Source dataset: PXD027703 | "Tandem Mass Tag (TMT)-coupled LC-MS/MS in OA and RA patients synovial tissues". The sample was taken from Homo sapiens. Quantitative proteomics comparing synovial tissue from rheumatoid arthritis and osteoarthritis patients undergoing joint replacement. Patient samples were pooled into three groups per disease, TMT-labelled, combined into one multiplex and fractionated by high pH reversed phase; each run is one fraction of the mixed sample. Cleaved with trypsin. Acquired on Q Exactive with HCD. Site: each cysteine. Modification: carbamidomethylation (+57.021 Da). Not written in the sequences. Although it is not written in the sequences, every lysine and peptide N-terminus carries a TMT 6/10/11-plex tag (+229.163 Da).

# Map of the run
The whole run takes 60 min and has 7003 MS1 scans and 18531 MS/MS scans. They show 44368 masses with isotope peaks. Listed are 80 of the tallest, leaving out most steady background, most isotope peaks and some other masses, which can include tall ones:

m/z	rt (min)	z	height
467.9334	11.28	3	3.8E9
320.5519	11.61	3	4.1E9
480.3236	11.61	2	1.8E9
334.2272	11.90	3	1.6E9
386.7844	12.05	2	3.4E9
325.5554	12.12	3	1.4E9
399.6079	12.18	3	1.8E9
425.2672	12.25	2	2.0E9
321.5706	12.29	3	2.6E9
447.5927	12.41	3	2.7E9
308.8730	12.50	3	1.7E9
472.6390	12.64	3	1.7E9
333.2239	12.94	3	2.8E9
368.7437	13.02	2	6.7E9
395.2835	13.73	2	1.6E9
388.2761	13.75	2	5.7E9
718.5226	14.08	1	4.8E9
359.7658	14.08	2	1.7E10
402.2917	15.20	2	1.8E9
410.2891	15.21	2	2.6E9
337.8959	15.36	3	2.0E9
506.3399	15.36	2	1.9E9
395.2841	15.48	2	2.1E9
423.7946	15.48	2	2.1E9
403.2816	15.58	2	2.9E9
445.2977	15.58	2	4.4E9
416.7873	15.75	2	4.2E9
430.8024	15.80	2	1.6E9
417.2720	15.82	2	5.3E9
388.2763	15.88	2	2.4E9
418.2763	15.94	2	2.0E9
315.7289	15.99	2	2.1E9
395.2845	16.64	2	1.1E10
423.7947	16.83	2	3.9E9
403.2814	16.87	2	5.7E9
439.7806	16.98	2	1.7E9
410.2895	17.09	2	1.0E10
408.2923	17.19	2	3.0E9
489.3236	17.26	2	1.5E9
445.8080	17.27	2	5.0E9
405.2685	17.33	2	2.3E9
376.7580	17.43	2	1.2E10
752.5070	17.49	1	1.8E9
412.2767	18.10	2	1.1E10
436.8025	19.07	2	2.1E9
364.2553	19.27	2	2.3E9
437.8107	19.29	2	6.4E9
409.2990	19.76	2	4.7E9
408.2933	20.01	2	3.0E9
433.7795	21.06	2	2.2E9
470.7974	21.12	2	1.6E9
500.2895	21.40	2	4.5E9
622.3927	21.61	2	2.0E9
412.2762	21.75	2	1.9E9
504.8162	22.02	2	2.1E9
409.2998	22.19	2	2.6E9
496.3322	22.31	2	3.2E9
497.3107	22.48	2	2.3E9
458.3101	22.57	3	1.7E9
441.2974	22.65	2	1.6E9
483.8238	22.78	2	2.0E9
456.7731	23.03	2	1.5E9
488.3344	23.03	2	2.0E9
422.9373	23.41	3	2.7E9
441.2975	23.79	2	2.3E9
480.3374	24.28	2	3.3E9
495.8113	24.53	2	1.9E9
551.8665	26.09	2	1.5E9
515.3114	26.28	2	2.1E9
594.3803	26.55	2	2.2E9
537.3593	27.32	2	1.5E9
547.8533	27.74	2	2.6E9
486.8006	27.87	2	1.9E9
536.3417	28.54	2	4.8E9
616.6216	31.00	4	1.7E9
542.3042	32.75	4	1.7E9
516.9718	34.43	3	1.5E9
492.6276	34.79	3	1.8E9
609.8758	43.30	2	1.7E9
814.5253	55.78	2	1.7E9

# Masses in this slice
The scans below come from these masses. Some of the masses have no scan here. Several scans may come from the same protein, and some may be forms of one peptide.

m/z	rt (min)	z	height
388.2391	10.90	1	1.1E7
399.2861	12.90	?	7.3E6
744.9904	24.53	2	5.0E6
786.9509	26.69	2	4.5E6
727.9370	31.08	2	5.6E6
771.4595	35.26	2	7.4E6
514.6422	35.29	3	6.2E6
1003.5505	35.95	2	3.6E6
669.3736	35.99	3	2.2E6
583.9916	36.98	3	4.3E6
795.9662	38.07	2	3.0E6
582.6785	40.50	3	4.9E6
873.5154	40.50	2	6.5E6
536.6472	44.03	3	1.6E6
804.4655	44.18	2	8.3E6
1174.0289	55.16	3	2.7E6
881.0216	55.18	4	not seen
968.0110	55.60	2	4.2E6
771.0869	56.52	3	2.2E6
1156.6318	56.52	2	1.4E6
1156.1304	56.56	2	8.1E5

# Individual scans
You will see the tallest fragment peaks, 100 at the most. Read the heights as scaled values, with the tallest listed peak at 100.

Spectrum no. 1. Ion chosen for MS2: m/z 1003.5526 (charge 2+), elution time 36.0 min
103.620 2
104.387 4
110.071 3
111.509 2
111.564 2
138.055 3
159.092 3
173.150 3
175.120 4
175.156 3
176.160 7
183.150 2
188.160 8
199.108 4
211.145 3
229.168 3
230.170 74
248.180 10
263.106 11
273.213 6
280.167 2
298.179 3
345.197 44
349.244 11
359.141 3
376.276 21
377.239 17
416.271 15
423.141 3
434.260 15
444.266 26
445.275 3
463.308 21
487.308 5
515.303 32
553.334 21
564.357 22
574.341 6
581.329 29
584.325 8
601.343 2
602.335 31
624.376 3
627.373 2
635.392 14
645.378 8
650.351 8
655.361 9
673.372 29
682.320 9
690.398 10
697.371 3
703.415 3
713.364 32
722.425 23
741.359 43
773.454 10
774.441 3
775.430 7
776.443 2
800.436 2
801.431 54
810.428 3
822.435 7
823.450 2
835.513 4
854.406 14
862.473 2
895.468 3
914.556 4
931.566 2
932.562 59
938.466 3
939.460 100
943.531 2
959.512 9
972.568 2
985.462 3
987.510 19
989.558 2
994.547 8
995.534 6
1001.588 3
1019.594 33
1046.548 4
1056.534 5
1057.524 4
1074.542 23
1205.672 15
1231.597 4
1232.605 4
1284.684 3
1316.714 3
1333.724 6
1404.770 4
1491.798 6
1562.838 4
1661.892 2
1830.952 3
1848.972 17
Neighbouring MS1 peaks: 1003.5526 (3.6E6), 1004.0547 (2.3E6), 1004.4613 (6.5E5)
Proposed peptide: DVASAQWSPLSATSK
P(correct): 0.99
From: Titin (TTN, Q8WZ42)
Peak annotations: Imm-W (159.092), PL-CO internal (183.150), PL internal (211.145), intact tag (230.170), SPL-H2O internal (280.167), SPL internal (298.179), b1 (345.197), y1 (376.276), a2 (416.271), b2 (444.266), y2 (463.308), a3 (487.308), b3 (515.303), y3 (564.357), a4 (574.341), b4-H2O (584.325), b4 (602.335), y4 (635.392), a5 (645.378), b5-H2O (655.361), b5 (673.372), y5 (722.425), b6 (801.431), y6 (835.513), y7-H2O (914.556), y7 (932.562), a7 (959.512), b7 (987.510), prec-H2O++ (994.547), y8-H2O (1001.588), y8 (1019.594), a8 (1046.548), b8-H2O (1056.534), b8-NH3 (1057.524), b8 (1074.542), y9 (1205.672), b10 (1284.684), y10-NH3 (1316.714), y10 (1333.724), y11 (1404.770), y12 (1491.798), y13 (1562.838), y14 (1661.892)

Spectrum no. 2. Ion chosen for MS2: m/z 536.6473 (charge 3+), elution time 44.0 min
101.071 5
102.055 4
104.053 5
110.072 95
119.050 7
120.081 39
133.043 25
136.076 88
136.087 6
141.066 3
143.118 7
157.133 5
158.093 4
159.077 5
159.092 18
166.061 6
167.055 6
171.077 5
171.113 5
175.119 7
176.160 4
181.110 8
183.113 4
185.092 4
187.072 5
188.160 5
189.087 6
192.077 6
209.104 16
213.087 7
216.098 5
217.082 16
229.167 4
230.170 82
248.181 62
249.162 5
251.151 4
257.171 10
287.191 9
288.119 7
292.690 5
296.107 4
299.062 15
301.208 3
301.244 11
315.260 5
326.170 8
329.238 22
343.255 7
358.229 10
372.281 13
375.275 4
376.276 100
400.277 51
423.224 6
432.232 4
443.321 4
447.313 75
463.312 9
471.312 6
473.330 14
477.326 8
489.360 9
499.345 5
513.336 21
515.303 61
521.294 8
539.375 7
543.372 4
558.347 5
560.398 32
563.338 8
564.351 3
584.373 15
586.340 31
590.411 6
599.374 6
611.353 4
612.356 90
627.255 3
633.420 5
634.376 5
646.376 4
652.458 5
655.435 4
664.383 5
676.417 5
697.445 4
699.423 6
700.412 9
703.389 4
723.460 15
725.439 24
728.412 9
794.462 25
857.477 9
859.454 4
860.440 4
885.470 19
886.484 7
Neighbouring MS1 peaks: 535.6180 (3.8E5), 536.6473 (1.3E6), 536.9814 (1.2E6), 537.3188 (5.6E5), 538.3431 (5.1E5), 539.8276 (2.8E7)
Proposed peptide: GLPDLCYLAK
P(correct): 0.99
From: Titin (TTN, Q8WZ42)
Peak annotations: Imm-C(cam) (133.043), Imm-Y (136.076), intact tag (230.170), b1 (287.191), LPD internal (326.170), a2 (372.281), y1 (376.276), b2 (400.277), y2 (447.313), y3-NH3 (543.372), y3 (560.398), b4 (612.356), a5 (697.445), y4 (723.460), b5 (725.439), a6 (857.477), b6 (885.470)

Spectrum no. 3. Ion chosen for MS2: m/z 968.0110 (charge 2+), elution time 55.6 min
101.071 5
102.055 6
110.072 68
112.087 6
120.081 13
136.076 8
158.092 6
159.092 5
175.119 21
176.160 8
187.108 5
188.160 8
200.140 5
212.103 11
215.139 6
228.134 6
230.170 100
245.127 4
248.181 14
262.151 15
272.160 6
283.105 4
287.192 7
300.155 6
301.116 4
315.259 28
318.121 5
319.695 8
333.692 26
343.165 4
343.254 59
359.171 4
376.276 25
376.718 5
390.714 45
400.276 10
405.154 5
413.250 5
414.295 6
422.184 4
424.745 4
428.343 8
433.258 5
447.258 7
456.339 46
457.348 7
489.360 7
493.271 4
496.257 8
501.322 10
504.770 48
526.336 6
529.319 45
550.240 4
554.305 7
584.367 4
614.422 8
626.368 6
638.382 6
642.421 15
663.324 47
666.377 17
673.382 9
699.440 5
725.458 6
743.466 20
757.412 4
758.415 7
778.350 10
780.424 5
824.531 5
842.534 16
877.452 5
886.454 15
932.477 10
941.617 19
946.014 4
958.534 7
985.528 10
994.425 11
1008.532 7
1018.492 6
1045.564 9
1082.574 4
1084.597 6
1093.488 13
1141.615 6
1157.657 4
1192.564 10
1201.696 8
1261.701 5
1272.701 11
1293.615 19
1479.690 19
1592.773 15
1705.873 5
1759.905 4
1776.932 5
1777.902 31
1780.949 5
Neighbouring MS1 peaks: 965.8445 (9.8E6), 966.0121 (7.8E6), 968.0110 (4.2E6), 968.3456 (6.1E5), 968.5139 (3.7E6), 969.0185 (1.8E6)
Proposed peptide: LLWTVVSEDIQSCR
P(correct): 0.99
From: Titin (TTN, Q8WZ42)
Peak annotations: Imm-Q (101.071), Imm-E (102.055), Imm-R-NH3 (112.087), y1-NH3 (158.092), Imm-W (159.092), y1 (175.119), intact tag (230.170), a1 (315.259), y2-NH3 (318.121), b1 (343.254), y3-NH3 (405.154), y3 (422.184), a2 (428.343), b2 (456.339), y4 (550.240), a3 (614.422), b3 (642.421), y5 (663.324), b4-H2O (725.458), b4 (743.466), y6 (778.350), b5-H2O (824.531), b5 (842.534), y8 (994.425), y9 (1093.488), y10 (1192.564), b9 (1272.701), y11 (1293.615), y12 (1479.690), y13 (1592.773)

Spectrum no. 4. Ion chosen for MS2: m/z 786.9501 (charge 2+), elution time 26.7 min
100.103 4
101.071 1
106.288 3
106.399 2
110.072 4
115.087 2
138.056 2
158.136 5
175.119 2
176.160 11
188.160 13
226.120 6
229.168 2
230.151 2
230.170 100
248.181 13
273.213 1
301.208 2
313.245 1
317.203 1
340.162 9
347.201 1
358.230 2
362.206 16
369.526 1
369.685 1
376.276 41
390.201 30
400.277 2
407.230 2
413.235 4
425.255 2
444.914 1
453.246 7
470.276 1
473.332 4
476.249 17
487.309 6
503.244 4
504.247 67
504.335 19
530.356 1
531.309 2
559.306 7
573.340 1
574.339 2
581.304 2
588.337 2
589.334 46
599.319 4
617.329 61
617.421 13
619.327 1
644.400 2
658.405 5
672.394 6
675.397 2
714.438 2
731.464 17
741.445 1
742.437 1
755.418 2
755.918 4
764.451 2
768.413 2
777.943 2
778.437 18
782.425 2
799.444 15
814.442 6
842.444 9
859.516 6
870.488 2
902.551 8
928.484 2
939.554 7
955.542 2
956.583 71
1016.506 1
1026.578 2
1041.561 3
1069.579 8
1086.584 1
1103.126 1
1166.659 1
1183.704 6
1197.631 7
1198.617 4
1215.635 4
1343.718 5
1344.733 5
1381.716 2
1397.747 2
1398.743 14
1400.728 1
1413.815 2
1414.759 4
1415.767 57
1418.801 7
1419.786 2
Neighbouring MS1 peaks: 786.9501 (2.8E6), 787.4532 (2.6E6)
Proposed peptide: CNLPQNLQK
P(correct): 0.99
From: Titin (TTN, Q8WZ42)
Peak annotations: Imm-Q (101.071), PQ internal (226.120), intact tag (230.170), PQN internal (340.162), a1 (362.206), y1 (376.276), b1 (390.201), NLPQ internal (453.246), y6-NH3++ (470.276), a2 (476.249), y2-NH3 (487.309), b2 (504.247), y2 (504.335), PQNLQ internal (581.304), a3 (589.334), b3-H2O (599.319), b3 (617.329), y3 (617.421), y4-NH3 (714.438), y4 (731.464), prec-H2O++ (777.943), prec-NH3++ (778.437), a5 (814.442), b5 (842.444), y5 (859.516), y6-NH3 (939.554), y6 (956.583), b7 (1069.579), y8 (1183.704), b8 (1197.631)

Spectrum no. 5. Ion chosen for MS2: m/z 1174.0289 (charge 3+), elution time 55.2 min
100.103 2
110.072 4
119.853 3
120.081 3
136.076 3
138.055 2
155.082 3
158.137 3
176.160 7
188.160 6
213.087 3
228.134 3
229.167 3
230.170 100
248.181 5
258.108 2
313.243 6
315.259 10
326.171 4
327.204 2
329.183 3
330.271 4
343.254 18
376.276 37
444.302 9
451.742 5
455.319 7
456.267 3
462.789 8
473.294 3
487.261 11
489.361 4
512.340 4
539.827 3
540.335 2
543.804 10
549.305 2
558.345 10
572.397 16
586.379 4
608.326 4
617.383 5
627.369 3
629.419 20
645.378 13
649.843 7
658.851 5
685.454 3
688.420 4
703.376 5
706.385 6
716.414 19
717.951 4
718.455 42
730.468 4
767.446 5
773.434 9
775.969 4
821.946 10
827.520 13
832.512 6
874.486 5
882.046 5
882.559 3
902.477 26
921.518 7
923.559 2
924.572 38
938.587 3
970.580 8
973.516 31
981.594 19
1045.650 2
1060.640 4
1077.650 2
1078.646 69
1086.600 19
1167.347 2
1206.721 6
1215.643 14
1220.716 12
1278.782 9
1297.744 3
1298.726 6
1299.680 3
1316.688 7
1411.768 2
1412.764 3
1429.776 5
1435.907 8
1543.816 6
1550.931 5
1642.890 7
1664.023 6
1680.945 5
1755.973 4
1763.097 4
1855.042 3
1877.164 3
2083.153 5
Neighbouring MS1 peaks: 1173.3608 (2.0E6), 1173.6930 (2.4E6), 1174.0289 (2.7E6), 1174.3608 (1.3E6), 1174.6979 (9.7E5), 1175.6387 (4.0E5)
Proposed peptide: LTNSAGEAIETLNVIVLDKPGPPTGPVK picked at isotope +2
P(correct): 0.99
From: Titin (TTN, Q8WZ42)
Peak annotations: PG internal (155.082), LN internal (228.134), intact tag (230.170), AGE internal (258.108), a1 (315.259), LNV internal (327.204), TLN internal (329.183), b1 (343.254), y1 (376.276), b2 (444.302), KP internal (455.319), y7++ (462.789), DK internal (473.294), KPG internal (512.340), y9++ (539.827), b3-H2O (540.335), PPTGPV internal (549.305), b3 (558.345), y3 (572.397), LDK internal (586.379), a4 (617.383), b4-H2O (627.369), y4 (629.419), b4 (645.378), a5 (688.420), b5 (716.414), y10++ (718.455), y5 (730.468), b6 (773.434), y11++ (775.969), y6 (827.520), y12++ (832.512), a7 (874.486), y13++ (882.046), b7 (902.477), y7 (924.572), y14++ (938.587), b8 (973.516), y8 (981.594), y9-H2O (1060.640), y9 (1078.646), b9 (1086.600), prec-H2O+++ (1167.347), b10 (1215.643), b19++ (1220.716), b21++ (1297.744), b11 (1316.688), b12-H2O (1411.768), b12-H2O iso1 (1412.764), b12 (1429.776), y10 (1435.907), b13 (1543.816), y11 (1550.931), b14 (1642.890), y12 (1664.023), b15 (1755.973), y13 (1763.097), b16 (1855.042), b18 (2083.153)

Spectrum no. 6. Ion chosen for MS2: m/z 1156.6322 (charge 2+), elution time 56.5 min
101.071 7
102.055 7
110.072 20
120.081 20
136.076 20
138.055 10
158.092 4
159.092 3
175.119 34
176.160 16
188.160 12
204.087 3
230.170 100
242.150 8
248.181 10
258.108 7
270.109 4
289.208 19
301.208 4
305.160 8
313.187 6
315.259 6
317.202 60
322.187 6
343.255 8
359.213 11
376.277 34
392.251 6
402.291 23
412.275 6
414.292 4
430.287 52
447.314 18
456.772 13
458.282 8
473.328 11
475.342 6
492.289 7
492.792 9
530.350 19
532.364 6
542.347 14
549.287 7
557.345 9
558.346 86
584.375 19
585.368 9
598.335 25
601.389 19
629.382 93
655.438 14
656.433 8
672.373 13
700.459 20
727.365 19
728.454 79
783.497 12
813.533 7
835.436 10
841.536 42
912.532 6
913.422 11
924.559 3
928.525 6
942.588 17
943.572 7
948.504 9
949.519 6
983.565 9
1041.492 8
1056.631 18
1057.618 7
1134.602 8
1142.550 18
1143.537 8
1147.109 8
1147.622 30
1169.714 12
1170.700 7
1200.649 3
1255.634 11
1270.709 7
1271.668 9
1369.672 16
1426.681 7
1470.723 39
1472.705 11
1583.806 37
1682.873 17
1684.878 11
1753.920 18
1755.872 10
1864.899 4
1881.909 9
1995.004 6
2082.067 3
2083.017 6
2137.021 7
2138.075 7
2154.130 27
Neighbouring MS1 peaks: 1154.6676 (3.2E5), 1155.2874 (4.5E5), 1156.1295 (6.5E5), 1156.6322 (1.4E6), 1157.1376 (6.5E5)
Proposed peptide: SLQAVITNLTQGEEYLFR picked at isotope +1
P(correct): 0.99
From: Titin (TTN, Q8WZ42)
Peak annotations: Imm-Q (101.071), Imm-E (102.055), Imm-F (120.081), Imm-Y (136.076), y1-NH3 (158.092), y1 (175.119), intact tag (230.170), LQ internal (242.150), a1 (289.208), y2-NH3 (305.160), LQA internal (313.187), b1 (317.202), y2 (322.187), a2 (402.291), b2-H2O (412.275), b2 (430.287), a3 (530.350), b3 (558.346), y4 (598.335), a4 (601.389), b4 (629.382), a5 (700.459), b5 (728.454), b6 (841.536), b7 (942.588), y8 (1041.492), b8 (1056.631), y9 (1142.550), prec-NH3++ (1147.622), b9 (1169.714), y10 (1255.634), y11 (1369.672), y12 (1470.723), y13 (1583.806), y14 (1682.873), y15 (1753.920)

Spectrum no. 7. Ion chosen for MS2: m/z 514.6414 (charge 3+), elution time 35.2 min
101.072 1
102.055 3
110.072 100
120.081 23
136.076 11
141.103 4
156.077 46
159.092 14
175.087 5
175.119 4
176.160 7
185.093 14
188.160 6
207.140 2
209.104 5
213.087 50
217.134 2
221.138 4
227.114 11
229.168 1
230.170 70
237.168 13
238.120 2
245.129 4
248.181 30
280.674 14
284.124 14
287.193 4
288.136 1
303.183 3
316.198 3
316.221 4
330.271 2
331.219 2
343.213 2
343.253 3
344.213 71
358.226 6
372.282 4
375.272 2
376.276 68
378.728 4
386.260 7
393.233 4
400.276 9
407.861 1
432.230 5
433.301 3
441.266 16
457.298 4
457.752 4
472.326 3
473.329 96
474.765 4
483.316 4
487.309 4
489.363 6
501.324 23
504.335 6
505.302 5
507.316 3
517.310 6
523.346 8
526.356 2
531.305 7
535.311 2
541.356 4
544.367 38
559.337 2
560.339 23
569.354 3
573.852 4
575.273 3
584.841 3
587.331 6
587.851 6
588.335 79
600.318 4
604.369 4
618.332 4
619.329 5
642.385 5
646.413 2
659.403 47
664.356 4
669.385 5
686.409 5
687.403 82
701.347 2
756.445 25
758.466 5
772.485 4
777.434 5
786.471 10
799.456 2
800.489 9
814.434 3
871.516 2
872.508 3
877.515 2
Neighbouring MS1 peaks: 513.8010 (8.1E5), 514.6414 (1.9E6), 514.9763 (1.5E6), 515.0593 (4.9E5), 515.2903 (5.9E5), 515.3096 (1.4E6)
Proposed peptide: NPFVVPDAPK
P(correct): 0.99
From: Titin (TTN, Q8WZ42)
Peak annotations: Imm-F (120.081), PD-CO internal (185.093), PD internal (213.087), PF-CO internal (217.134), intact tag (230.170), y2++ (237.168), PF internal (245.129), PDA internal (284.124), a1 (316.221), b1 (344.213), y1 (376.276), y5++ (378.728), b2 (441.266), y2 (473.329), y3-H2O (526.356), y3 (544.367), a3 (560.339), b3 (588.335), b4 (687.403), y5 (756.445), b5 (786.471)

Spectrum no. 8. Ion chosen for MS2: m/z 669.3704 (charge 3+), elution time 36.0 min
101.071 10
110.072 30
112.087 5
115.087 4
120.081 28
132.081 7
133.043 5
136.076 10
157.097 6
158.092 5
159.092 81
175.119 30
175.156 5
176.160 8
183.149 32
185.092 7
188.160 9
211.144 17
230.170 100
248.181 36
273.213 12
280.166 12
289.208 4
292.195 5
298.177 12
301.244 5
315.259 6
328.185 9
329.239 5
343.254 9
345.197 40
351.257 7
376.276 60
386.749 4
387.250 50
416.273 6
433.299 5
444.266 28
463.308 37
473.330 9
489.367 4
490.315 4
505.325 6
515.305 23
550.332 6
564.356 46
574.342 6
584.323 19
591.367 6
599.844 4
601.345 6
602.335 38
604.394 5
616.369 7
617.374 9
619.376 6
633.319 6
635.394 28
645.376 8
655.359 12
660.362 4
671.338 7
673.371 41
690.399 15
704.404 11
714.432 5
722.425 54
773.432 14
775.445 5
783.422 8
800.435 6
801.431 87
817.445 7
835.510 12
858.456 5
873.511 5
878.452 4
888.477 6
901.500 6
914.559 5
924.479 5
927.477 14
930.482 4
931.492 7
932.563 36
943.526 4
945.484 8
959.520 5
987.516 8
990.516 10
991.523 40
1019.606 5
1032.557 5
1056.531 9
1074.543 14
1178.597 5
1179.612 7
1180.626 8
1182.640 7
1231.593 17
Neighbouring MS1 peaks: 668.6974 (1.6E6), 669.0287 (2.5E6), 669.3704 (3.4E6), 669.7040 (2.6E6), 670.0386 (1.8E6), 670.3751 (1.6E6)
The same neutral mass as scan 1, in a different charge state and at about the same time. Shared peaks include scan 1's b8, y1, y2, y3, y4, y5, y6 and y7.
Proposed peptide: DVASAQWSPLSATSK
P(correct): 0.99
From: Titin (TTN, Q8WZ42)
Peak annotations: Imm-Q (101.071), SP-CO internal (157.097), Imm-W (159.092), PL-CO internal (183.149), SP internal (185.092), PL internal (211.144), intact tag (230.170), SPL-H2O internal (280.166), SPL internal (298.177), b1 (345.197), y1 (376.276), a2 (416.273), b2 (444.266), y2 (463.308), b3 (515.305), y3 (564.356), a4 (574.342), b4-H2O (584.323), b4 (602.335), y4 (635.394), a5 (645.376), b5-H2O (655.359), b5 (673.371), y5 (722.425), a6 (773.432), b6-H2O (783.422), b6 (801.431), y6 (835.510), y7-H2O (914.559), y7 (932.563), a7 (959.520), b7 (987.516), b8-H2O (1056.531), b8 (1074.543)

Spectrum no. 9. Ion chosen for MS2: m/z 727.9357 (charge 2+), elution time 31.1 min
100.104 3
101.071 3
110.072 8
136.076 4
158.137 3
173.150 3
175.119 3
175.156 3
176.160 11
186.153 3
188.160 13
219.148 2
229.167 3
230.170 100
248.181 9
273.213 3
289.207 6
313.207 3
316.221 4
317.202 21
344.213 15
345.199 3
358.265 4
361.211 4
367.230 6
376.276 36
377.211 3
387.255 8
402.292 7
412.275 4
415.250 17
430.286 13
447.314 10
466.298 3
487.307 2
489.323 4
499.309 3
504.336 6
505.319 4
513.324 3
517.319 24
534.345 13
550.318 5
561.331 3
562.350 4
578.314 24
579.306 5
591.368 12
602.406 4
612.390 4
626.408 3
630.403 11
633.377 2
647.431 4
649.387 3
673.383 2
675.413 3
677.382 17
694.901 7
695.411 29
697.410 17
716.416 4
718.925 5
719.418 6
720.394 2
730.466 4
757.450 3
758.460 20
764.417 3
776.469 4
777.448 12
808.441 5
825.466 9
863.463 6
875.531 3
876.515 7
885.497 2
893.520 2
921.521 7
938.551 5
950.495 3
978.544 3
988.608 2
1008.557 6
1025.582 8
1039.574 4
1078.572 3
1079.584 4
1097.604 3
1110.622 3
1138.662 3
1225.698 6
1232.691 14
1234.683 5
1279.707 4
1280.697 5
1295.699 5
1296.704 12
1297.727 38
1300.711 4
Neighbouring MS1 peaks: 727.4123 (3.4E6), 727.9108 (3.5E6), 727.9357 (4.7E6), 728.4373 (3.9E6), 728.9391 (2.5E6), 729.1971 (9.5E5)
Proposed peptide: SLSLQYSAK
P(correct): 0.99
From: Titin (TTN, Q8WZ42)
Peak annotations: Imm-Q (101.071), Imm-Y (136.076), intact tag (230.170), a1 (289.207), b1 (317.202), y1-H2O (358.265), y1 (376.276), a2 (402.292), b2-H2O (412.275), b2 (430.286), y2 (447.314), a3 (489.323), b3-H2O (499.309), b3 (517.319), y3 (534.345), a4 (602.406), b4-H2O (612.390), b4 (630.403), y4 (697.410), prec-H2O++ (718.925), prec-NH3++ (719.418), a5 (730.466), b5 (758.460), y5-NH3 (808.441), y5 (825.466), b6 (921.521), y6 (938.551), b7 (1008.557), y7 (1025.582), b8 (1079.584), y8 (1138.662)
Likely interfering peptide: NAYVWSQK (2+, m/z 727.41): b2 (415.250), y2 (504.336), b3 (578.314), y3 (591.368), b4 (677.382), y4 (777.448), b5 (863.463), y5 (876.515), b6 (950.495), y6 (1039.574), y7 (1110.622)

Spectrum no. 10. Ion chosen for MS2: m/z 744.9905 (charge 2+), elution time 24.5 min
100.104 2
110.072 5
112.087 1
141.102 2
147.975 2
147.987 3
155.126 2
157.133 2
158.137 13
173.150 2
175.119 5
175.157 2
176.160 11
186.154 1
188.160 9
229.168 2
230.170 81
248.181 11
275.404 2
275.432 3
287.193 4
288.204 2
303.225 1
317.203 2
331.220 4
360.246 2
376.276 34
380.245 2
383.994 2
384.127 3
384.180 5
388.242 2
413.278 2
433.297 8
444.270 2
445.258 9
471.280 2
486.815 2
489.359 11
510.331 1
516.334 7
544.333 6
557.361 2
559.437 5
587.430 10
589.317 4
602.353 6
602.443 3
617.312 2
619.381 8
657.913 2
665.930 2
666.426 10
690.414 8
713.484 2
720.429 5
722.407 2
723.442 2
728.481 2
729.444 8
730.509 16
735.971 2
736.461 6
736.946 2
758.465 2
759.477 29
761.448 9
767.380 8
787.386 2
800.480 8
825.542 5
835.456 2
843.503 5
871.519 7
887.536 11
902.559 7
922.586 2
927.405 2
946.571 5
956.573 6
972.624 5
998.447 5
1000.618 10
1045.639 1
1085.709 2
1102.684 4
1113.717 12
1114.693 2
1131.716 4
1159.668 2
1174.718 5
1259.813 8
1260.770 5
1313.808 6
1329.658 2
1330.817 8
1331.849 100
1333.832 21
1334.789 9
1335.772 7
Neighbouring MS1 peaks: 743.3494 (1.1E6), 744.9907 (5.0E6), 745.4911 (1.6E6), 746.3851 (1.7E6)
Proposed peptide: KGDQILK
P(correct): 0.95
From: Titin (TTN, Q8WZ42)
Peak annotations: intact tag (230.170), y1 (376.276), b4++ (444.270), y2 (489.359), b6++ (557.361), a1 (559.437), b1 (587.430), y3 (602.443), y4-NH3 (713.484), y4 (730.509), prec-H2O++ (735.971), b3 (759.477), b4 (887.536), y6 (902.559), a5 (972.624), b5 (1000.618), a6 (1085.709), b6 (1113.717)

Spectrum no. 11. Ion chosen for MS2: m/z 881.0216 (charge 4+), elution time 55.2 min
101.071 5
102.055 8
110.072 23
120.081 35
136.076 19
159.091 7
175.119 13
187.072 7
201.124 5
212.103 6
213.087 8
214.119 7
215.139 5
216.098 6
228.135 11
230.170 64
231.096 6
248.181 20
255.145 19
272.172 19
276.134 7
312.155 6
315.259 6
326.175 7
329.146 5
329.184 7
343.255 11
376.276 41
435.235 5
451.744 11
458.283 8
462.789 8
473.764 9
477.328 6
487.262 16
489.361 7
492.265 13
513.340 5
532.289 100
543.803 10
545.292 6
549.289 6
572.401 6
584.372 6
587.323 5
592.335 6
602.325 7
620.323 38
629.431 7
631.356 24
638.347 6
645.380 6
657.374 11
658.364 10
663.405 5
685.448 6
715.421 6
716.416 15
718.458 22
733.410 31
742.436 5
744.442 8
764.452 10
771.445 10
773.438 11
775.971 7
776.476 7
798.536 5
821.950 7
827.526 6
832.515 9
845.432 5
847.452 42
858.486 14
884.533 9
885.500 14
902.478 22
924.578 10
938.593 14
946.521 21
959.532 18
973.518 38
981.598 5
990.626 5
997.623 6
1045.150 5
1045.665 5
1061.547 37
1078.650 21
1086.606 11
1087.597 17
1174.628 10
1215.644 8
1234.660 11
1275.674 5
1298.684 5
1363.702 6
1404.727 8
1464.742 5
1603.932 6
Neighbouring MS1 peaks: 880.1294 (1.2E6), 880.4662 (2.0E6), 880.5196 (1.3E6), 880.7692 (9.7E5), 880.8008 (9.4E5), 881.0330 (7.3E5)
Proposed peptide: LTNSAGEAIETLNVIVLDKPGPPTGPVK picked at isotope +3
P(correct): 0.99
From: Titin (TTN, Q8WZ42)
Peak annotations: Imm-E (102.055), SAG internal (216.098), intact tag (230.170), a1 (315.259), AGEA internal (329.146), TLN internal (329.184), b1 (343.255), y1 (376.276), y7++ (462.789), y3 (572.401), b4 (645.380), VLDK internal (685.448), b5 (716.416), y10++ (718.458), b6 (773.438), y11++ (775.971), y11++ iso1 (776.476), y6 (827.526), y12++ (832.515), b7 (902.478), y7 (924.578), y14++ (938.593), b8 (973.518), y8 (981.598), y16++ (1045.150), y9 (1078.650), b9 (1086.606), b10 (1215.644), b11-H2O (1298.684)

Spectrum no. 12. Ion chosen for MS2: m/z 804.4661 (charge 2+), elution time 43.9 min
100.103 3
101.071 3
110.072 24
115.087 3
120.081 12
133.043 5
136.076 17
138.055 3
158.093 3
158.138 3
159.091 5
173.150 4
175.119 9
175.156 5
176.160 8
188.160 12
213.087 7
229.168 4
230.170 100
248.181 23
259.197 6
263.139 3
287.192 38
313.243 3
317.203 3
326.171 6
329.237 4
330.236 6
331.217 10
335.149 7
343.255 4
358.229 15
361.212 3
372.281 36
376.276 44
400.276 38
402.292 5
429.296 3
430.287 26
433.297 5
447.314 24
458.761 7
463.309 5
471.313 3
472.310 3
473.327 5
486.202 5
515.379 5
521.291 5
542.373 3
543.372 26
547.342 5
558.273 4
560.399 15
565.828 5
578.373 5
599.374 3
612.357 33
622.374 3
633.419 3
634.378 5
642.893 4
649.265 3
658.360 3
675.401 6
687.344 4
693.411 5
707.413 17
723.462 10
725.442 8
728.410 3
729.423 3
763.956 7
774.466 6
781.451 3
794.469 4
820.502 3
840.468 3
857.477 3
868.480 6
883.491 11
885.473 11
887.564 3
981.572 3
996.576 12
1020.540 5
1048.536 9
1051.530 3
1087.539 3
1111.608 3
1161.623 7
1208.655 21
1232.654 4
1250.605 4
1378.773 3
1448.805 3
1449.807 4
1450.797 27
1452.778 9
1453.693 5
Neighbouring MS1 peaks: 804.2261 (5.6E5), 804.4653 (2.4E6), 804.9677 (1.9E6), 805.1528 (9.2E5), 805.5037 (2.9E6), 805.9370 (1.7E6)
The same neutral mass as scan 2, in a different charge state and at about the same time. Shared peaks include that scan's b2, b4, b5, b6, y1, y2, y3 and y4.
Proposed peptide: GLPDLCYLAK
P(correct): 0.99
From: Titin (TTN, Q8WZ42)
Peak annotations: Imm-C(cam) (133.043), Imm-Y (136.076), PD internal (213.087), intact tag (230.170), a1 (259.197), b1 (287.192), LPD internal (326.171), a2 (372.281), y1 (376.276), b2 (400.276), y2-NH3 (430.287), y2 (447.314), PDLC internal (486.202), y3-NH3 (543.372), y3 (560.399), b4 (612.357), PDLCY internal (649.265), y4 (723.462), b5 (725.442), a6 (857.477), y5 (883.491), b6 (885.473), y6 (996.576), a7 (1020.540), b7 (1048.536), y7 (1111.608), b8 (1161.623), y8 (1208.655), b9 (1232.654)

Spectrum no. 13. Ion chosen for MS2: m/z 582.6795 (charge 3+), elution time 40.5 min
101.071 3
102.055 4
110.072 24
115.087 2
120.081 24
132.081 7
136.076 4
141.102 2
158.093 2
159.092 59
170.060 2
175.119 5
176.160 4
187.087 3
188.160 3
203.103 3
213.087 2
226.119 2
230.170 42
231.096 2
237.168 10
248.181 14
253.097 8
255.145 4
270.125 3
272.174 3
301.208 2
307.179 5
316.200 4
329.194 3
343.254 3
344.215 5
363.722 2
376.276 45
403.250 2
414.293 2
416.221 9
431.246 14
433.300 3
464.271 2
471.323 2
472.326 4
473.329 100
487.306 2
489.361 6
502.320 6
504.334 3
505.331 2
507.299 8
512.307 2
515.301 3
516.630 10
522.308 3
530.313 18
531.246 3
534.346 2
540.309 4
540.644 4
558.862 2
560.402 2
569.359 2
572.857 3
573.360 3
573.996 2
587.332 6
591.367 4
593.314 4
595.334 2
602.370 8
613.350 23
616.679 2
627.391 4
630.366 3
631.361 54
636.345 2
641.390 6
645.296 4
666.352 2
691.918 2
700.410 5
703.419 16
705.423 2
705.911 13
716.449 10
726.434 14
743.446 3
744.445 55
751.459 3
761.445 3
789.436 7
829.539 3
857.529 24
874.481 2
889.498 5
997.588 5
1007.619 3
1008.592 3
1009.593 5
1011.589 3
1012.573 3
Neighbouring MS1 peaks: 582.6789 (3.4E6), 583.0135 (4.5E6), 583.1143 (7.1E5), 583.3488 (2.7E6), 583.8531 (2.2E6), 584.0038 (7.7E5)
Proposed peptide: NSVTLIWTEPK
P(correct): 0.99
From: Titin (TTN, Q8WZ42)
Peak annotations: Imm-E (102.055), Imm-W (159.092), TE-CO internal (203.103), TE-H2O internal (213.087), intact tag (230.170), TE internal (231.096), y2++ (237.168), b1 (344.215), y1 (376.276), a2 (403.250), b2 (431.246), y2 (473.329), a3 (502.320), b3-H2O (512.307), b3 (530.313), y3 (602.370), b4-H2O (613.350), b4 (631.361), y4 (703.419), a5 (716.449), b5-H2O (726.434), b5 (744.445), a6 (829.539), b6 (857.529), y5 (889.498)

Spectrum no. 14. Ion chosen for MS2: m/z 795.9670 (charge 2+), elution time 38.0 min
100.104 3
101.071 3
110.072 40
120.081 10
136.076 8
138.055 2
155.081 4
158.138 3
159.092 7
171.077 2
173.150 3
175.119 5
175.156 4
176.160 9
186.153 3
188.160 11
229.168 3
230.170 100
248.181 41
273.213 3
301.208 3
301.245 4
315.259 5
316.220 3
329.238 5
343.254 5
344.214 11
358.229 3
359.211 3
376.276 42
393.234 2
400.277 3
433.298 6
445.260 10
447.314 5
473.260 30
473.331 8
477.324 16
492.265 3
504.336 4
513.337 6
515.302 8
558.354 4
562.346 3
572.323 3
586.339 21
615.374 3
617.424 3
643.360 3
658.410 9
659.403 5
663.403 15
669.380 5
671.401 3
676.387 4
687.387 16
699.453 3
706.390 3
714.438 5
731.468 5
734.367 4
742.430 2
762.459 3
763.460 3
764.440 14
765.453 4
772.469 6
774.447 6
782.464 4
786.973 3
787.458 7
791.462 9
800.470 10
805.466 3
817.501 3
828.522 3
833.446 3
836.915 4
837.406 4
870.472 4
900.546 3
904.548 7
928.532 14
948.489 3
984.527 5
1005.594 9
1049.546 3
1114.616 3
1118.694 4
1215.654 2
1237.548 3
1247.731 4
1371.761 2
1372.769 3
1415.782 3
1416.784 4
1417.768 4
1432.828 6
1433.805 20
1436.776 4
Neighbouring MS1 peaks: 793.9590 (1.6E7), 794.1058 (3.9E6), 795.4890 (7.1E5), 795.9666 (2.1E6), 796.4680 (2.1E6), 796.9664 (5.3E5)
Proposed peptide: NEITLQWTK
P(correct): 0.99
From: Titin (TTN, Q8WZ42)
Peak annotations: Imm-Q (101.071), Imm-W (159.092), intact tag (230.170), a1 (316.220), b1 (344.214), y1 (376.276), a2 (445.260), b2 (473.260), y2 (477.324), a3 (558.354), b3 (586.339), y3 (663.403), b4-H2O (669.380), b4 (687.387), y4-NH3 (774.447), b5-H2O (782.464), prec-H2O++ (786.973), prec-NH3++ (787.458), y4 (791.462), b5 (800.470), y5 (904.548), b6 (928.532), y6 (1005.594), b7 (1114.616), y7 (1118.694), b8 (1215.654), y8 (1247.731)

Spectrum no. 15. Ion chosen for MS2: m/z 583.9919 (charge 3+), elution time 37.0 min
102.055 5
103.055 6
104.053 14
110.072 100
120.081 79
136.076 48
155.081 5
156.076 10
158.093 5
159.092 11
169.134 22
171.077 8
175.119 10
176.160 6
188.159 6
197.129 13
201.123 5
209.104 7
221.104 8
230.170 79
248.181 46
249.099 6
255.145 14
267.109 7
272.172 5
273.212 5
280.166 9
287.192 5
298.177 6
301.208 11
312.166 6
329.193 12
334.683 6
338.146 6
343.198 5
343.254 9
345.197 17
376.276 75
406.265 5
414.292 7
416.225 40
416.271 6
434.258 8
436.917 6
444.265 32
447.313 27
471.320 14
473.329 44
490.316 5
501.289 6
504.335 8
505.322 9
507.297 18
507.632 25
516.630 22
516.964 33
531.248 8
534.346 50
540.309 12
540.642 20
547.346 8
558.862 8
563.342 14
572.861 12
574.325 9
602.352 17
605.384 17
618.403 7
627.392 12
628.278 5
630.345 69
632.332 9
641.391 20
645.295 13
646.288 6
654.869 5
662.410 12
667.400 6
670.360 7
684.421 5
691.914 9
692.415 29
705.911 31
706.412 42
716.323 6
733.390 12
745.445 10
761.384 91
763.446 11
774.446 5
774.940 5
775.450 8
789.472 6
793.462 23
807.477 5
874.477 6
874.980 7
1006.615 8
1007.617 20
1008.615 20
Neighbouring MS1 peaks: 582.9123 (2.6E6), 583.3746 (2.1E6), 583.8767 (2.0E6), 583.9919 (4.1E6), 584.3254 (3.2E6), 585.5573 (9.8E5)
Proposed peptide: DVWMPVTSASAK
P(correct): 0.99
From: Titin (TTN, Q8WZ42)
Peak annotations: Imm-M (104.053), Imm-W (159.092), intact tag (230.170), PVT-H2O internal (280.166), PVT internal (298.177), b1 (345.197), y1 (376.276), a2 (416.271), b2 (444.265), y2 (447.313), y3 (534.346), a3 (602.352), y4 (605.384), b3 (630.345), y5 (692.415), a4 (733.390), b4 (761.384), y6-H2O (775.450), y6 (793.462)

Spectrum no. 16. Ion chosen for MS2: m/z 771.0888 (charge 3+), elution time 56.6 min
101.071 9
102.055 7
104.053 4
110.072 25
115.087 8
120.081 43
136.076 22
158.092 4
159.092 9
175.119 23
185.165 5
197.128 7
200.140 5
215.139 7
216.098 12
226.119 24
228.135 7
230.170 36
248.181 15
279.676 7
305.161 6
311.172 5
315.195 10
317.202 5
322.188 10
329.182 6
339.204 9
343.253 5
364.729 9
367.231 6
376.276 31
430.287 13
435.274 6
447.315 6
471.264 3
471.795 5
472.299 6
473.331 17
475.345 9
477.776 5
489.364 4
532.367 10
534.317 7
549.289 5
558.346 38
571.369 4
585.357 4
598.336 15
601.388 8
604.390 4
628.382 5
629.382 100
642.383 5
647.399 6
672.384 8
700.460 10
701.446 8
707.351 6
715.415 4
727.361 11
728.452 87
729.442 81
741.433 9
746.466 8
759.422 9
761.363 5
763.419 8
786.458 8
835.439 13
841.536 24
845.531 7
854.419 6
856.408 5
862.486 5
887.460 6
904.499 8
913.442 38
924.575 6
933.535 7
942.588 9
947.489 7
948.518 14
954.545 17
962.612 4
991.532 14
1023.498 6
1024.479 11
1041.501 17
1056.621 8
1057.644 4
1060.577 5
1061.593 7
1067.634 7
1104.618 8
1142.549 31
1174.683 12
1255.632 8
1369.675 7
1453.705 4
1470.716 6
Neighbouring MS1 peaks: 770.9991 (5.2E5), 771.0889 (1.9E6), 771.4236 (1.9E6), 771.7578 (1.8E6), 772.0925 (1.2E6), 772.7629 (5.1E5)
Proposed peptide: SLQAVITNLTQGEEYLFR
P(correct): 0.99
From: Titin (TTN, Q8WZ42)
Peak annotations: Imm-Q (101.071), Imm-E (102.055), Imm-F (120.081), Imm-Y (136.076), y1-NH3 (158.092), y1 (175.119), IT-H2O internal (197.128), NL-CO internal (200.140), IT internal (215.139), TN internal (216.098), NL internal (228.135), intact tag (230.170), y2-NH3 (305.161), ITN-H2O internal (311.172), b1 (317.202), y2 (322.188), ITN internal (329.182), b2 (430.287), y3 (435.274), b3 (558.346), y4 (598.336), a4 (601.388), b4 (629.382), a5 (700.460), b5 (728.452), b6 (841.536), y7 (913.442), b7-H2O (924.575), b7 (942.588), y8-H2O (1023.498), y8-NH3 (1024.479), y8 (1041.501), b8 (1056.621), y9 (1142.549), y10 (1255.632), y11 (1369.675), y12-NH3 (1453.705), y12 (1470.716)
Likely interfering peptide: LGFSEVELVQMVVDGVK (3+, m/z 769.77): y1 (376.276), y2 (475.345), y3 (532.367), y5 (746.466), b5 (763.419), y6 (845.531), b6 (862.486), b7 (991.532), b8 (1104.618)

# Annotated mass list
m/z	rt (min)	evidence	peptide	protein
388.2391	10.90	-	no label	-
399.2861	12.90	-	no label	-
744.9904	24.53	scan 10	KGDQILK	TTN
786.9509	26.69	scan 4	CNLPQNLQK	TTN
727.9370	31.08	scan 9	SLSLQYSAK	TTN
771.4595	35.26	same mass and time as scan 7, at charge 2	NPFVVPDAPK	TTN
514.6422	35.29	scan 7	NPFVVPDAPK	TTN
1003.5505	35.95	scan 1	DVASAQWSPLSATSK	TTN
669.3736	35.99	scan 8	DVASAQWSPLSATSK	TTN
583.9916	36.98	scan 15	DVWMPVTSASAK	TTN
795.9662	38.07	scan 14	NEITLQWTK	TTN
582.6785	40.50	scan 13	NSVTLIWTEPK	TTN
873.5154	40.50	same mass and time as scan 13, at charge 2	NSVTLIWTEPK	TTN
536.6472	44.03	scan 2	GLPDLCYLAK	TTN
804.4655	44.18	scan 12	GLPDLCYLAK	TTN
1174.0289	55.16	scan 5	LTNSAGEAIETLNVIVLDKPGPPTGPVK picked at isotope +2	TTN
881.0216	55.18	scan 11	LTNSAGEAIETLNVIVLDKPGPPTGPVK picked at isotope +3	TTN
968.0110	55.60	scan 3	LLWTVVSEDIQSCR	TTN
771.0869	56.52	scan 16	SLQAVITNLTQGEEYLFR	TTN
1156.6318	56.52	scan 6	SLQAVITNLTQGEEYLFR picked at isotope +1	TTN
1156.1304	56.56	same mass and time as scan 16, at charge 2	SLQAVITNLTQGEEYLFR	TTN

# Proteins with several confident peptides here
- Scans 1, 2, 3, 4, 5, 6, 7, 8, 9, 10, 11, 12, 13, 14, 15 and 16: 12 peptides of Titin (TTN, Q8WZ42). These scans cover residues 17884-17895, 18277-18291, 20565-20573, 20862-20870, 20913-20922, 21215-21225, 21444-21457, 22028-22034, 23149-23176, 23659-23668, 24112-24129 and 24462-24470 of its 34350 residues.